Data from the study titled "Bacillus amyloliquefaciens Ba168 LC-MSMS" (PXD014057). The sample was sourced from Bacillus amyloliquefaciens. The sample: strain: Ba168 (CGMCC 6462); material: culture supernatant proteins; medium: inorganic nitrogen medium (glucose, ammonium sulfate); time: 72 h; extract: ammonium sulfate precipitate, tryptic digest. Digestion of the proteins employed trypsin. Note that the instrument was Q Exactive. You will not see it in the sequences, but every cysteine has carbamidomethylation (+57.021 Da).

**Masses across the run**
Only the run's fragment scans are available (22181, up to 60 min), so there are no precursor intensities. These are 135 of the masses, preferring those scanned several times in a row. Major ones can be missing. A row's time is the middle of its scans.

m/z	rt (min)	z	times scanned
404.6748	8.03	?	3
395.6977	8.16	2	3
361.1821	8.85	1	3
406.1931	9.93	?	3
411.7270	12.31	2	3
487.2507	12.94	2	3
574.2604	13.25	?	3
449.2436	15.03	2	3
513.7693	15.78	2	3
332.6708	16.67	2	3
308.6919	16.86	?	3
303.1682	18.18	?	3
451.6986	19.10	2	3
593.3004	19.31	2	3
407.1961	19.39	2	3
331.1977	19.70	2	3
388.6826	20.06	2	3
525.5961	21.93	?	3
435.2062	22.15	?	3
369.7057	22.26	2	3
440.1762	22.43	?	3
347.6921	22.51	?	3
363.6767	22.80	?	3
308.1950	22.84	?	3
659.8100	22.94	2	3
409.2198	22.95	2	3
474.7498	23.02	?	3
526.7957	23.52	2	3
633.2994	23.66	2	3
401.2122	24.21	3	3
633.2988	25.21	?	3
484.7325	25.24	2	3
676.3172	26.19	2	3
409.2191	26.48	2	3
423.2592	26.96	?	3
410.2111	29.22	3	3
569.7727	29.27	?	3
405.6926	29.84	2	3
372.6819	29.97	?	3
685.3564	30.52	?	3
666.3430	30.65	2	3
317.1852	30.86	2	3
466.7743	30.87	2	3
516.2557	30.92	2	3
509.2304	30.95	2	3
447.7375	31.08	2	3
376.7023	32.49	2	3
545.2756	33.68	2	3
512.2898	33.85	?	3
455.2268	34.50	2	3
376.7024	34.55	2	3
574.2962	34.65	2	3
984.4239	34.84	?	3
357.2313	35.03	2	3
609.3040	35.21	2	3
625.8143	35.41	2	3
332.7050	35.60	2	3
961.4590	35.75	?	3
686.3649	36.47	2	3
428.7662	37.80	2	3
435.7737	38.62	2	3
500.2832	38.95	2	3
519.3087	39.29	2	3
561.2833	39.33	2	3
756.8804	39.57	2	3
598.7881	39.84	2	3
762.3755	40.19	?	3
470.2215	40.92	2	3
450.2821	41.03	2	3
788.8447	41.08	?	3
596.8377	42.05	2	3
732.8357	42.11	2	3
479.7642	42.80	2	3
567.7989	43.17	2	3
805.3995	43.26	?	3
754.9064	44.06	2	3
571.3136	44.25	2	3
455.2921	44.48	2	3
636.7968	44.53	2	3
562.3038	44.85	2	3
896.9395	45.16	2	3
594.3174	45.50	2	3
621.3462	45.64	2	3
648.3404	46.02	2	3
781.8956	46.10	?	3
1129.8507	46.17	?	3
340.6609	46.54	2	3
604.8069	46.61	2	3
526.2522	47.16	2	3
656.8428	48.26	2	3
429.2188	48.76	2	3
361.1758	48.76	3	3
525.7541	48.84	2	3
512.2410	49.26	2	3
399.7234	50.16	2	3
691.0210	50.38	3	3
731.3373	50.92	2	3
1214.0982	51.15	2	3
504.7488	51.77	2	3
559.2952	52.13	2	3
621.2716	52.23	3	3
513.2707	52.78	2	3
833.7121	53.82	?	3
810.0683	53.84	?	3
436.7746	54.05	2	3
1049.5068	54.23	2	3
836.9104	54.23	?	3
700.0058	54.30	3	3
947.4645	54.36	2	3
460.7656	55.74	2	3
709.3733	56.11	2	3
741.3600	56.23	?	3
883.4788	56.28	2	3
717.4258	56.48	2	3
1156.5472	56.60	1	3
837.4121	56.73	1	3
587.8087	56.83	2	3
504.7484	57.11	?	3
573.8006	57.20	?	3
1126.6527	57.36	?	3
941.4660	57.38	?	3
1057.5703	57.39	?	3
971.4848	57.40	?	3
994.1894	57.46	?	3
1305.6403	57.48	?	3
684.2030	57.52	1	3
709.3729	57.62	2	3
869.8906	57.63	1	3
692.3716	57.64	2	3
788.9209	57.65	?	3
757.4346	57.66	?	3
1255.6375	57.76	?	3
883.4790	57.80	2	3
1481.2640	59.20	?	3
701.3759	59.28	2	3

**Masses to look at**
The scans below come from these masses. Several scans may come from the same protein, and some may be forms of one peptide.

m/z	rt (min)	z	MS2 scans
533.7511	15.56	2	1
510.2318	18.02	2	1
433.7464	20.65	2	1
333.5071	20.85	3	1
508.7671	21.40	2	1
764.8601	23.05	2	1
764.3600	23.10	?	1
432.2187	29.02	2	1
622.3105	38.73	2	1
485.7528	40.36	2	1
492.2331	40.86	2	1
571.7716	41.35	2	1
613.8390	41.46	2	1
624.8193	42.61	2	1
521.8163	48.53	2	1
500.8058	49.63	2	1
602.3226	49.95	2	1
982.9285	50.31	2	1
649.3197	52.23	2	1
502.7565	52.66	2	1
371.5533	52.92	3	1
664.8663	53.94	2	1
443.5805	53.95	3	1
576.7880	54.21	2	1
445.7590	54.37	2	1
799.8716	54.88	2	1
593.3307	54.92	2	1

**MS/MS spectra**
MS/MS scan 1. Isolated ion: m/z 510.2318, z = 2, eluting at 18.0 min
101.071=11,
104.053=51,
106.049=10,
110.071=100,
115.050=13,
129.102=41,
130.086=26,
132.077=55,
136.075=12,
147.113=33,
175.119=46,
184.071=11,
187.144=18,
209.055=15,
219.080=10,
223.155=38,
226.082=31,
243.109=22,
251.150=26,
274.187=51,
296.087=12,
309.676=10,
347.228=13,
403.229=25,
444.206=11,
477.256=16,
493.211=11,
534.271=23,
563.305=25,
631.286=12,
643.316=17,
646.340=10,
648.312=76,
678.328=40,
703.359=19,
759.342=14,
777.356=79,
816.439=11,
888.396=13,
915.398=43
Fragment matches:
101.071 → imm Q
104.053 → imm M
175.119 → y1
226.082 → b2-NH3
243.109 → b2
274.187 → y2
403.229 → y3
444.206 → y7-H2O²⁺
534.271 → y4
631.286 → y5-NH3
648.312 → y5
759.342 → y6-H2O
777.356 → y6
888.396 → y7-NH3
Best candidate: NQENMEVR
Certainty: 0.99

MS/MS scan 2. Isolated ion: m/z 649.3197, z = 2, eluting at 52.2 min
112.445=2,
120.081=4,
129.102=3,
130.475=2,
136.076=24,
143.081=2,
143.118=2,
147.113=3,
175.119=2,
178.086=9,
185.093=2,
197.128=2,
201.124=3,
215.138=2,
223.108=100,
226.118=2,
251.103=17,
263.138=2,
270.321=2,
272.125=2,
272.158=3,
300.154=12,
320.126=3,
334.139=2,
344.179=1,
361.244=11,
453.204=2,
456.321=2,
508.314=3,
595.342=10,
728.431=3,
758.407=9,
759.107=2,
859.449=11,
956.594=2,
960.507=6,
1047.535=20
Fragment matches:
120.081 → imm F
129.102 → y1-H2O
136.076 → imm Y
147.113 → y1
197.128 → internal-TL-H2O
215.138 → internal-TL
223.108 → a2
251.103 → b2
320.126 → b3-H2O
361.244 → y3
508.314 → y4
595.342 → y5
758.407 → y6
859.449 → y7
960.507 → y8
1047.535 → y9
Best candidate: SYSTTYSFTLK
Certainty: 0.99

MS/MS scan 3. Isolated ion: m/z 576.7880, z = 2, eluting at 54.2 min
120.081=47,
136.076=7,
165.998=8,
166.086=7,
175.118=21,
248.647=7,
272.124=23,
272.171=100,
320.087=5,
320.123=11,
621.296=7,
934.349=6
Fragment matches:
120.081 → imm F
175.118 → y1
272.124 → b3
272.171 → y2
320.123 → internal-GDF
621.296 → y5
Best candidate: VGDFISFDPR
Certainty: 0.90

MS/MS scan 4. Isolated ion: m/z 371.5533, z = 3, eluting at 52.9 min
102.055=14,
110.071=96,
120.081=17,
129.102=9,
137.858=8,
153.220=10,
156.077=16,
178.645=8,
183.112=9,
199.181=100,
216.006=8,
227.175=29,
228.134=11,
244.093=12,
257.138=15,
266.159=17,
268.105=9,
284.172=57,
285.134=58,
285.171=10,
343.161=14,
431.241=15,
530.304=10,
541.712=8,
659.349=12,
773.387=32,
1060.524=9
Fragment matches:
102.055 → imm E
110.071 → imm H
120.081 → imm F
129.102 → y1-H2O
199.181 → a2
227.175 → b2
228.134 → internal-LN
244.093 → internal-NE
257.138 → internal-FH-CO
266.159 → y2-H2O
284.172 → y2
285.134 → internal-FH
343.161 → internal-NEV
431.241 → y3
530.304 → y4
659.349 → y5
773.387 → y6
Best candidate: ILLNEVFHK
Certainty: 0.99

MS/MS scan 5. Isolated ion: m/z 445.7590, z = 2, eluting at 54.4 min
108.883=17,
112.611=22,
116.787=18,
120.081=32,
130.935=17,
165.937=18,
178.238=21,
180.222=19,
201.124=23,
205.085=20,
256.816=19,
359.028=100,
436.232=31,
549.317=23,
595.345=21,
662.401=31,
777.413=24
Fragment matches:
120.081 → imm F
201.124 → a2
436.232 → y4
549.317 → y5
662.401 → y6
777.413 → y7
Best candidate: IDLIGGFR
Certainty: 0.99

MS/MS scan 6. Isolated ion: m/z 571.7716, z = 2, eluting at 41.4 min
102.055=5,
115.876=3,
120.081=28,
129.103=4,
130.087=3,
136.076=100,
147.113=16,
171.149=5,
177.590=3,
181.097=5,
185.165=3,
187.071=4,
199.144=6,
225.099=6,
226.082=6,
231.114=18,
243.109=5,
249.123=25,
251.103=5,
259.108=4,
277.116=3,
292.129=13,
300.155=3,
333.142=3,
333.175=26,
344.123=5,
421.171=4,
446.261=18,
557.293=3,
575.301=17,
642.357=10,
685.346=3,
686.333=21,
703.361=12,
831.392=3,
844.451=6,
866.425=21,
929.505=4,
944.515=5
Fragment matches:
102.055 → a1
120.081 → imm F
129.103 → y1-H2O
130.087 → y1-NH3
136.076 → imm Y
147.113 → y1
187.071 → internal-GE
249.123 → a2
259.108 → b2-H2O
277.116 → b2
292.129 → internal-YQ
300.155 → internal-EIG
333.175 → y3
421.171 → internal-YQE
446.261 → y4
557.293 → y5-H2O
575.301 → y5
685.346 → y6-H2O
686.333 → y6-NH3
703.361 → y6
866.425 → y7
Best candidate: EFYQEIGEK
Certainty: 0.99

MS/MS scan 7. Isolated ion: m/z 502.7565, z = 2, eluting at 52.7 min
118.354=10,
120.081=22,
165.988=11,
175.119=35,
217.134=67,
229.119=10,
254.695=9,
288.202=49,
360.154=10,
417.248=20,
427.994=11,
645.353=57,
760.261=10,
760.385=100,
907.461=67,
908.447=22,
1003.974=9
Fragment matches:
120.081 → imm F
175.119 → y1
217.134 → a2
229.119 → internal-DI
288.202 → y2
360.154 → b3
417.248 → y3
645.353 → y5
760.385 → y6
907.461 → y7
Best candidate: PFDIDEIR
Certainty: 0.99

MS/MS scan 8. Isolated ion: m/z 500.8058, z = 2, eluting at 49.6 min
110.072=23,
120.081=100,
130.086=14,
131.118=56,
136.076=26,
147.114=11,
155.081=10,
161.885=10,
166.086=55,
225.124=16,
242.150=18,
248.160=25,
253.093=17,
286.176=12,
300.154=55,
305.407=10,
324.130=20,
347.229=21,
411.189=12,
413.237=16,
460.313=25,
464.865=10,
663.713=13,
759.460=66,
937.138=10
Fragment matches:
130.086 → y1-NH3
147.114 → y1
225.124 → b2-NH3
242.150 → b2
248.160 → y2
300.154 → internal-ALD
347.229 → y3
413.237 → internal-ALDI
460.313 → y4
759.460 → y7
Best candidate: IQALDIVTK
Certainty: 0.99

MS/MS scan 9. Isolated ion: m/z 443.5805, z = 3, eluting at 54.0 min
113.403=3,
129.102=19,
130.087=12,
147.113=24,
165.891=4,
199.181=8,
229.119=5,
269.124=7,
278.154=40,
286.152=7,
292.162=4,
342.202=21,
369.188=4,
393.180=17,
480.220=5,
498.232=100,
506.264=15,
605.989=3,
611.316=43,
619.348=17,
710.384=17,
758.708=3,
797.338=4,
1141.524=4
Fragment matches:
129.102 → y1-H2O
130.087 → y1-NH3
147.113 → y1
229.119 → internal-DL
269.124 → b2-NH3
278.154 → y2
286.152 → b2
342.202 → internal-LLD
369.188 → internal-RPD
393.180 → y3
480.220 → b4-H2O
498.232 → b4
506.264 → y4
611.316 → b5
619.348 → y5
710.384 → b6
Best candidate: ERPDLVLLDMK
Certainty: 0.99

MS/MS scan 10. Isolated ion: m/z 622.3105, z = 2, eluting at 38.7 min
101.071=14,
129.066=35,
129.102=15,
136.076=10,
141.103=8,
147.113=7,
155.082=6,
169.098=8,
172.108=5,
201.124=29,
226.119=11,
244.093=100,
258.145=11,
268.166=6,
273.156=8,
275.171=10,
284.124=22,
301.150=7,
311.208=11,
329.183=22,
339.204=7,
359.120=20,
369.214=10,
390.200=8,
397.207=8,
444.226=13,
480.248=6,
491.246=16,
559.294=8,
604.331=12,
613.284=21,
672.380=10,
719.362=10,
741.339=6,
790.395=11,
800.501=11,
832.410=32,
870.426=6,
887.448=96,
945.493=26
Fragment matches:
101.071 → a2
129.066 → b2
129.102 → y1-H2O
141.103 → internal-PA-CO
147.113 → y1
169.098 → internal-PA
244.093 → b3
258.145 → y2-NH3
275.171 → y2
284.124 → internal-PAD
390.200 → y3
397.207 → internal-ADIP
444.226 → y8²⁺
491.246 → y4
604.331 → y5
613.284 → internal-PADITD
719.362 → y6
790.395 → y7
870.426 → y8-NH3
887.448 → y8
Best candidate: GADIPADITDQK
Certainty: 0.99

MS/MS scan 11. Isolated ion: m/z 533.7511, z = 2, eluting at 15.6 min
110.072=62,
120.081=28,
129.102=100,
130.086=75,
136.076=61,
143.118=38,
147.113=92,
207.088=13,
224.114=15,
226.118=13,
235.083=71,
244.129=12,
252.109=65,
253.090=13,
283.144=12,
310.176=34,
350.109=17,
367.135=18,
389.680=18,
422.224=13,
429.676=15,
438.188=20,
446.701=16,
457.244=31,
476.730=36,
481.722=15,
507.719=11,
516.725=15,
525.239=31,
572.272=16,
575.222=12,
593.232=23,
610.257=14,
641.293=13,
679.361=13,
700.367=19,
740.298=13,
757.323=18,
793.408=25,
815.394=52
Fragment matches:
110.072 → imm H
120.081 → imm F
129.102 → y1-H2O
130.086 → y1-NH3
136.076 → imm Y
147.113 → y1
224.114 → a2
235.083 → b2-NH3
244.129 → internal-DK
252.109 → b2
310.176 → y2
350.109 → b3-NH3
367.135 → b3
457.244 → y3
476.730 → y7²⁺
525.239 → parent-NH3²⁺
572.272 → y4
593.232 → b5-NH3
610.257 → b5
700.367 → y5
740.298 → b6-NH3
757.323 → b6
815.394 → y6
Best candidate: NHDKDFYK
Certainty: 0.99

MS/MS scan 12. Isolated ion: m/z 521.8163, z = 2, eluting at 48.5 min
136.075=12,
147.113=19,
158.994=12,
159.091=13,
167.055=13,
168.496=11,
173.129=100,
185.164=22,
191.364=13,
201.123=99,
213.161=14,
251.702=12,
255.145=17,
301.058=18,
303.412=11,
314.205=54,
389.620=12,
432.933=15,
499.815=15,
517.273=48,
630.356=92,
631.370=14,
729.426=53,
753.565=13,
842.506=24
Fragment matches:
173.129 → a2
185.164 → internal-LV-CO
201.123 → b2
213.161 → internal-LV
255.145 → y2-NH3
314.205 → b3
517.273 → y5
630.356 → y6
729.426 → y7
842.506 → y8
Best candidate: SILVISGTPR
Certainty: 0.90

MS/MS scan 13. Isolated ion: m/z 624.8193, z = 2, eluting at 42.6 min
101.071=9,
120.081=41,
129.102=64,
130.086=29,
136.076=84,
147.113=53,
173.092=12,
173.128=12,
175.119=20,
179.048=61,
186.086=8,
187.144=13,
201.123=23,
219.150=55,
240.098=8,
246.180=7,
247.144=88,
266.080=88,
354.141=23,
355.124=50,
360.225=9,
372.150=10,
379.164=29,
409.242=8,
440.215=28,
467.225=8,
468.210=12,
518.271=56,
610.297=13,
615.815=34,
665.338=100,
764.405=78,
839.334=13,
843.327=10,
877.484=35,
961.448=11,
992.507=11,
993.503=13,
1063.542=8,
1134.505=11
Fragment matches: -
Best candidate: no peptide assigned

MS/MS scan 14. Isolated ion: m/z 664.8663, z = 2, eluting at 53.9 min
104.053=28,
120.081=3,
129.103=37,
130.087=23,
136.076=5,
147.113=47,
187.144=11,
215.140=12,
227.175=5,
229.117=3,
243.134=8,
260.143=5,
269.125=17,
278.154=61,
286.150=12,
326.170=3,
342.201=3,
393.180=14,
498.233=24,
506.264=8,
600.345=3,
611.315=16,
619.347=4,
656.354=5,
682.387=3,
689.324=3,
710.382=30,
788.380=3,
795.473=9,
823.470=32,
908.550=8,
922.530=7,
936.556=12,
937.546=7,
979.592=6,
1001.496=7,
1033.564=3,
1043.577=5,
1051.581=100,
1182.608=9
Same neutral mass as scan 9, in a different charge state and at about the same time. Shared peaks include that scan's b4, b5, b6, y1, y2, y3, y4 and y5.
Fragment matches:
104.053 → imm M
129.103 → y1-H2O
130.087 → y1-NH3
147.113 → y1
227.175 → internal-LL
229.117 → internal-DL
260.143 → y2-H2O
269.125 → b2-NH3
278.154 → y2
286.150 → b2
326.170 → internal-PDL
342.201 → internal-LLD
393.180 → y3
498.233 → b4
506.264 → y4
600.345 → y10²⁺
611.315 → b5
619.347 → y5
656.354 → parent-NH3²⁺
682.387 → a6
710.382 → b6
795.473 → a7
823.470 → b7
908.550 → a8
936.556 → b8
1033.564 → b9-H2O
1043.577 → y9
1051.581 → b9
1182.608 → b10
Best candidate: ERPDLVLLDMK
Certainty: 0.99

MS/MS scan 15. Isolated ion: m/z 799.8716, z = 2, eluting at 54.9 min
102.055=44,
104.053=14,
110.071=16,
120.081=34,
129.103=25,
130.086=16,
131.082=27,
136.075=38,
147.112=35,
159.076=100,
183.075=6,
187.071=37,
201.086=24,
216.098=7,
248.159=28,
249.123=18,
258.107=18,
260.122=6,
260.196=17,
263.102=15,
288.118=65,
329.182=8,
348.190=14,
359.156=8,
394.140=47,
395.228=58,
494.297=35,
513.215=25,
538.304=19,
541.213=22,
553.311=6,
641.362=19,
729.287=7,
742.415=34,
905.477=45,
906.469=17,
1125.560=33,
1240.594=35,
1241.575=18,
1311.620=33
Fragment matches:
102.055 → imm E
120.081 → imm F
129.103 → y1-H2O
130.086 → y1-NH3
131.082 → a2
136.075 → imm Y
147.112 → y1
159.076 → b2
183.075 → internal-EA-H2O
187.071 → internal-GE
201.086 → internal-EA
248.159 → y2
249.123 → internal-TF
258.107 → internal-GEA
260.122 → a3
288.118 → b3
348.190 → internal-TFV
359.156 → b4
395.228 → y3
494.297 → y4
641.362 → y5
742.415 → y6
905.477 → y7
1125.560 → y9
1240.594 → y10
1311.620 → y11
Best candidate: TGEADGYYTFVFTK
Certainty: 0.99

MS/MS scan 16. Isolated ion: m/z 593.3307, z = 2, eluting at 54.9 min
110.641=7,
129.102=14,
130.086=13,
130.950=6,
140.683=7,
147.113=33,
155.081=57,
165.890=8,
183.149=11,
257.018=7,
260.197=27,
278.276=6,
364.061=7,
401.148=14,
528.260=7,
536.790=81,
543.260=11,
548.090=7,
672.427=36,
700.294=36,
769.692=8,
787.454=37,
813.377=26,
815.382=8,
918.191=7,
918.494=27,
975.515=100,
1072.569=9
Fragment matches:
129.102 → y1-H2O
130.086 → y1-NH3
147.113 → y1
155.081 → internal-PG
183.149 → a2
260.197 → y2
401.148 → internal-PGMD
536.790 → y10²⁺
672.427 → y6
787.454 → y7
813.377 → b8
918.494 → y8
975.515 → y9
1072.569 → y10
Best candidate: IPGMDGIEILK
Certainty: 0.99

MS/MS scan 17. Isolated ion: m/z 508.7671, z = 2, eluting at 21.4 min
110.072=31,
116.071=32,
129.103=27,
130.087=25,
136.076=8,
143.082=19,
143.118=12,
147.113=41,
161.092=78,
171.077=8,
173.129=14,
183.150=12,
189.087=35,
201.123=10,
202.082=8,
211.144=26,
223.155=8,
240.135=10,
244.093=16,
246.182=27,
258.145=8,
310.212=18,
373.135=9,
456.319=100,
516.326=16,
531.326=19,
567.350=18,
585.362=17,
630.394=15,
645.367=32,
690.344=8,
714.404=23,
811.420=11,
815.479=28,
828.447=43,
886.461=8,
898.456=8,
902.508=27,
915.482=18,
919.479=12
Fragment matches:
129.103 → y1-H2O
130.087 → y1-NH3
147.113 → y1
161.092 → a2
171.077 → b2-H2O
183.150 → internal-PL-CO
189.087 → b2
202.082 → internal-SN
211.144 → internal-PL
244.093 → internal-NE
246.182 → y2
310.212 → internal-PLV
373.135 → internal-NEE
456.319 → y4
567.350 → y5-H2O
585.362 → y5
714.404 → y6
811.420 → y7-NH3
828.447 → y7
898.456 → y8-NH3
915.482 → y8
Best candidate: TSNEEPLVK
Certainty: 0.99

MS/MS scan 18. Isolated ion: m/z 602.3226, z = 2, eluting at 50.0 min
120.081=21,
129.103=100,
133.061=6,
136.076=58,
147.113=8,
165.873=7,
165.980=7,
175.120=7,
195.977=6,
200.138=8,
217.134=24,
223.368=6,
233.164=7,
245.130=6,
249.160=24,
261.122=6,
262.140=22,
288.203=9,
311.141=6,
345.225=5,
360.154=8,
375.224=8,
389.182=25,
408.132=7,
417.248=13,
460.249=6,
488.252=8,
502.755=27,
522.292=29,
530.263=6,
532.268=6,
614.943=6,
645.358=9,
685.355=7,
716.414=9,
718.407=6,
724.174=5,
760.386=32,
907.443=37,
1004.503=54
Compared with scan 7, this peptide measures about 199.13 Da heavier. Recurring here: scan 7's y1, y2, y3, y5, y6 and y7.
Fragment matches:
120.081 → imm F
175.120 → y1
200.138 → b2
288.203 → y2
360.154 → internal-PFD
417.248 → y3
488.252 → internal-KPFD
502.755 → y8²⁺
532.268 → y4
645.358 → y5
760.386 → y6
907.443 → y7
1004.503 → y8
Best candidate: AKPFDIDEIR
Certainty: 0.99

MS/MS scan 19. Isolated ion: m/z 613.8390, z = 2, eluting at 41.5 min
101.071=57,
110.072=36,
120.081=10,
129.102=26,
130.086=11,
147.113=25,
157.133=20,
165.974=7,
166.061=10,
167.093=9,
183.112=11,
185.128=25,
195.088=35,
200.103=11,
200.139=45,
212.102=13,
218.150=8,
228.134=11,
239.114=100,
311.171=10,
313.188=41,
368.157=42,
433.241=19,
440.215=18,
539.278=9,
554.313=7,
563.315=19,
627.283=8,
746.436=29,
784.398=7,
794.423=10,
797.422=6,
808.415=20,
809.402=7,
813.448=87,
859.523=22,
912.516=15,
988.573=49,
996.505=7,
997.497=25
Fragment matches:
110.072 → imm H
129.102 → y1-H2O
130.086 → y1-NH3
147.113 → y1
200.139 → y2-H2O
218.150 → y2
239.114 → b2
368.157 → b3
433.241 → y4
554.313 → y10-H2O²⁺
563.315 → y10²⁺
746.436 → y7
859.523 → y8
988.573 → y9
Best candidate: THELSLLNTAK
Certainty: 0.99

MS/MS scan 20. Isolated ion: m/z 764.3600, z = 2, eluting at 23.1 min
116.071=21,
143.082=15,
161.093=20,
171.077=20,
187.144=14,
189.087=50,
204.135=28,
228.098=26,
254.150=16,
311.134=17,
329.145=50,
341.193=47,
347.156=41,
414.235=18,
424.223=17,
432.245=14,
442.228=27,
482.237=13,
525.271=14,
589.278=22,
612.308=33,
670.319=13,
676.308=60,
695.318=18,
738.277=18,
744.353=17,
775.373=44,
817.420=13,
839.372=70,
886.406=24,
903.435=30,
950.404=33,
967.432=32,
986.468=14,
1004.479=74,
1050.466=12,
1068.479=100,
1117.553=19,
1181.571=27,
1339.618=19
Fragment matches:
161.093 → a2
171.077 → b2-H2O
189.087 → b2
204.135 → y2
228.098 → b3-H2O
329.145 → b4-H2O
341.193 → y3
347.156 → b4
442.228 → b5-H2O
589.278 → y5
612.308 → y6-CH4SO
670.319 → y12²⁺
676.308 → y6
775.373 → y7-CH4SO
839.372 → y7
903.435 → y8-CH4SO
950.404 → y8-NH3
967.432 → y8
1004.479 → y9-CH4SO
1050.466 → y9-H2O
1068.479 → y9
1181.571 → y10
Best candidate: STGTLTQYSTM[Oxidation]HGK
Certainty: 0.99

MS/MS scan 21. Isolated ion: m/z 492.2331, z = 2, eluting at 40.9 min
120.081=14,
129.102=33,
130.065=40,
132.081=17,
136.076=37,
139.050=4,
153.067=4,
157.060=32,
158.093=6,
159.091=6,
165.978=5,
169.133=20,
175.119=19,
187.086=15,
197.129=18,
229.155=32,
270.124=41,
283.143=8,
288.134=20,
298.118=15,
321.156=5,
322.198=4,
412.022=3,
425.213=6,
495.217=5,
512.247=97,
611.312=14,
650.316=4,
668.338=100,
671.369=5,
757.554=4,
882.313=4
Fragment matches:
136.076 → imm Y
158.093 → y1-NH3
159.091 → imm W
175.119 → y1
288.134 → a2
298.118 → b2-H2O
321.156 → y2-NH3
425.213 → y3
495.217 → y4-NH3
512.247 → y4
611.312 → y5
650.316 → y6-H2O
668.338 → y6
Best candidate: EWGVSSYR
Certainty: 0.99

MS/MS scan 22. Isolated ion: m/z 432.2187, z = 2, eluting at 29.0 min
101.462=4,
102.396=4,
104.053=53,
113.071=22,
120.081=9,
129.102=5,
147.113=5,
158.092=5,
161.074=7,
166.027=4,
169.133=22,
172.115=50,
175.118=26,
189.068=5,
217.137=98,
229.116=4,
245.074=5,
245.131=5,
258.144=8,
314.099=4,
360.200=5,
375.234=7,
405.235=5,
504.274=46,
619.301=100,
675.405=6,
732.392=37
Fragment matches:
104.053 → imm M
158.092 → y1-NH3
175.118 → y1
217.137 → a2
229.116 → internal-ID
245.074 → internal-DE
245.131 → b2
375.234 → y3
504.274 → y4
619.301 → y5
732.392 → y6
Best candidate: MIDESIR
Certainty: 0.99

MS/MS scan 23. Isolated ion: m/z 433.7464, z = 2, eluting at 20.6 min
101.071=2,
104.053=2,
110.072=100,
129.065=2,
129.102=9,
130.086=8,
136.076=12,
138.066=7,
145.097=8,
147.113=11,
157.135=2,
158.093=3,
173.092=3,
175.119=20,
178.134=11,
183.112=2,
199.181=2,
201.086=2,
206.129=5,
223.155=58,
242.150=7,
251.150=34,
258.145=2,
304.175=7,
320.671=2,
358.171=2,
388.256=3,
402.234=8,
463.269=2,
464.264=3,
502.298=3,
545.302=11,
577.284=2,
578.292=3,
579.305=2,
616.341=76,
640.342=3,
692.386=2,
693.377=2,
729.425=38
Fragment matches:
101.071 → internal-AG-CO
110.072 → imm H
129.065 → internal-AG
158.093 → y1-NH3
173.092 → internal-AE-CO
175.119 → y1
201.086 → internal-AE
223.155 → a2
242.150 → internal-LAG
251.150 → b2
304.175 → b3-H2O
358.171 → y3-NH3
545.302 → y5
616.341 → y6
729.425 → y7
Best candidate: HLAGLAER
Certainty: 0.98

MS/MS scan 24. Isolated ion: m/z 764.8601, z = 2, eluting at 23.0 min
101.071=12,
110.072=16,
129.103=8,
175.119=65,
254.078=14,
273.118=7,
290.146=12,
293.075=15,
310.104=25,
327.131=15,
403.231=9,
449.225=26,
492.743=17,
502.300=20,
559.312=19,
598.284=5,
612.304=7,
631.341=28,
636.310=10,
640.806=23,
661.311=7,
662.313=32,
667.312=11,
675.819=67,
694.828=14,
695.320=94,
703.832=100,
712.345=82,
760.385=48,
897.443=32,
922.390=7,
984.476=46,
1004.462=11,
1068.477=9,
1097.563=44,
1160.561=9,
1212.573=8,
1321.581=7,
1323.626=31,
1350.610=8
Fragment matches:
101.071 → imm Q
110.072 → imm H
129.103 → y1-H2O
661.311 → y12-H2O²⁺
1068.477 → y9
Best candidate: STGTLTQYSTM[Oxidation]HGK as its M+1 isotope
Certainty: 0.55

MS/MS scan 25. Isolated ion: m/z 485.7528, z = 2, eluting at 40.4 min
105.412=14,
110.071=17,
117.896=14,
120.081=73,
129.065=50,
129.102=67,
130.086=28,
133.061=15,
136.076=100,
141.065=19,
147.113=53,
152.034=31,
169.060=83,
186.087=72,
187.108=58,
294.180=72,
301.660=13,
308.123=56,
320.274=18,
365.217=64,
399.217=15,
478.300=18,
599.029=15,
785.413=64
Fragment matches:
120.081 → imm F
129.102 → y1-H2O
130.086 → y1-NH3
136.076 → imm Y
147.113 → y1
169.060 → b2-NH3
186.087 → b2
294.180 → y2
308.123 → internal-SGY
365.217 → y3
478.300 → y4
785.413 → y7
Best candidate: GQSGYIAFK
Certainty: 0.99

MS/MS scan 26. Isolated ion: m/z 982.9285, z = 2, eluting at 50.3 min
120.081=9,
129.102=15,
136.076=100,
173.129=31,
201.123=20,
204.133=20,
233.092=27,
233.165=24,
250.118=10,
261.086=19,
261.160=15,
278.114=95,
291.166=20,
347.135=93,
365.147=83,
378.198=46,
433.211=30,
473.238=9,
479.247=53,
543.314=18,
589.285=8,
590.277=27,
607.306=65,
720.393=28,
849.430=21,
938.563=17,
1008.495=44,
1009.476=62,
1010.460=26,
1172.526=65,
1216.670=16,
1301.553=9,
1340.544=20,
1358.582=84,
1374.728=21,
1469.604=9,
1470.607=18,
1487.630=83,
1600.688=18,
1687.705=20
Fragment matches:
129.102 → y1-H2O
136.076 → imm Y
173.129 → internal-SI-CO
201.123 → internal-SI
204.133 → y2
250.118 → a2
261.086 → b2-NH3
278.114 → b2
291.166 → y3
347.135 → b3-H2O
365.147 → b3
378.198 → y4
479.247 → y5
590.277 → y6-NH3
607.306 → y6
720.393 → y7
849.430 → y8
1009.476 → y9
1172.526 → y10
1301.553 → y11
1340.544 → b11-H2O
1469.604 → b12-NH3
1470.607 → y13-NH3
1487.630 → y13
Best candidate: YNSIEGEYCEIQTSSGK
Certainty: 0.99

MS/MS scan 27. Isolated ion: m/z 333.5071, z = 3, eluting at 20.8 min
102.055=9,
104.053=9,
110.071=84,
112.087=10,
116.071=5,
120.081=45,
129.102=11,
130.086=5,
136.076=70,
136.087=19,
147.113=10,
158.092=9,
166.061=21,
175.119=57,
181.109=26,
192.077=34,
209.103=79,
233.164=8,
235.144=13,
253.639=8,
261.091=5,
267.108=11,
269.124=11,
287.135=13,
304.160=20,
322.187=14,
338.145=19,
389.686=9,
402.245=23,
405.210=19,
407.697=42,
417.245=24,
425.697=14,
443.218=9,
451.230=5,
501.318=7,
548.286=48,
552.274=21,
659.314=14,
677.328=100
Fragment matches:
102.055 → imm E
104.053 → imm M
110.071 → imm H
112.087 → imm R-NH3
158.092 → y1-NH3
175.119 → y1
181.109 → internal-AH-CO
209.103 → internal-AH
261.091 → internal-EM
267.108 → internal-HE
287.135 → y2-NH3
304.160 → y2
322.187 → b3
338.145 → internal-AHE
407.697 → y6²⁺
417.245 → y3
443.218 → y7²⁺
451.230 → b4
548.286 → y4
659.314 → y5-H2O
677.328 → y5
Best candidate: IAHEMIER
Certainty: 0.99

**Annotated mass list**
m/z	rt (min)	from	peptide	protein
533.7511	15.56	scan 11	NHDKDFYK	gsiB
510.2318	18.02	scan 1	NQENMEVR	M42 family metallopeptidase (A0AAP4DIG7)
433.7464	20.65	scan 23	HLAGLAER	M42 family metallopeptidase (A0AAP4DIG7)
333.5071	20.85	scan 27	IAHEMIER	pyrR
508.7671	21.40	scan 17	TSNEEPLVK	pyrR
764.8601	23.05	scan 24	STGTLTQYSTM[Oxidation]HGK as its M+1 isotope (uncertain)	Uncharacterized protein (A0AAP3YI24), if the peptide is right
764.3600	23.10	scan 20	STGTLTQYSTM[Oxidation]HGK	Uncharacterized protein (A0AAP3YI24)
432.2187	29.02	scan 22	MIDESIR	spo0F
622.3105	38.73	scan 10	GADIPADITDQK	pyrR
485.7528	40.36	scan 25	GQSGYIAFK	Uncharacterized protein (A0AAP3YI24)
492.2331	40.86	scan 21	EWGVSSYR	M42 family metallopeptidase (A0AAP4DIG7)
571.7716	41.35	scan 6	EFYQEIGEK	gsiB
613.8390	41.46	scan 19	THELSLLNTAK	M42 family metallopeptidase (A0AAP4DIG7)
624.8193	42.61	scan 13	no label	-
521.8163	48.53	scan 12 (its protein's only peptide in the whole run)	SILVISGTPR	azr (rests on one peptide)
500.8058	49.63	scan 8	IQALDIVTK	spo0F
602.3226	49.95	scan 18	AKPFDIDEIR	spo0F
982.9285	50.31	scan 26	YNSIEGEYCEIQTSSGK	M42 family metallopeptidase (A0AAP4DIG7)
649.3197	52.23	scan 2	SYSTTYSFTLK	Uncharacterized protein (A0AAP3YI24)
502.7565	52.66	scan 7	PFDIDEIR	spo0F
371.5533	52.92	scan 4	ILLNEVFHK	spo0F
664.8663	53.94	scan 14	ERPDLVLLDMK	spo0F
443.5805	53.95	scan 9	ERPDLVLLDMK	spo0F
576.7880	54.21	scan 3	VGDFISFDPR	M42 family metallopeptidase (A0AAP4DIG7)
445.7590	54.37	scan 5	IDLIGGFR	M42 family metallopeptidase (A0AAP4DIG7)
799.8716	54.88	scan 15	TGEADGYYTFVFTK	Uncharacterized protein (A0AAP3YI24)
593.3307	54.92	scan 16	IPGMDGIEILK	spo0F

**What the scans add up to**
- Scans 1, 3, 5, 19, 21, 23 and 26: 7 peptides of M42 family metallopeptidase (PV946_11365, A0AAP4DIG7). These scans cover residues 37-44, 87-111, 136-143, 161-170, 273-280 and 325-335 of its 346 residues.
- Scans 2, 15, 20 and 25: 4 peptides of Uncharacterized protein (PV946_17825, A0AAP3YI24). These scans cover residues 175-185, 187-195, 201-214 and 230-243 of its 244 residues. Scan 24 may belong here too.
- Scans 4, 7, 8, 9, 14, 16, 18 and 22: 7 peptides of Sporulation initiation phosphotransferase Spo0F (spo0F, A0A1Y0XDK4). These scans cover residues 17-25, 37-67, 71-77 and 103-112 of its 124 residues.
- Scans 6 and 11: 2 peptides of Glucose starvation-inducible protein GsiB (gsiB, A0AAP4DJ75). These scans cover residues 48-56 and 124-131 of its 143 residues.
- Scans 10, 17 and 27: 3 peptides of Bifunctional protein PyrR (pyrR, A0AAP3YF22). These scans cover residues 20-27 and 80-100 of its 181 residues.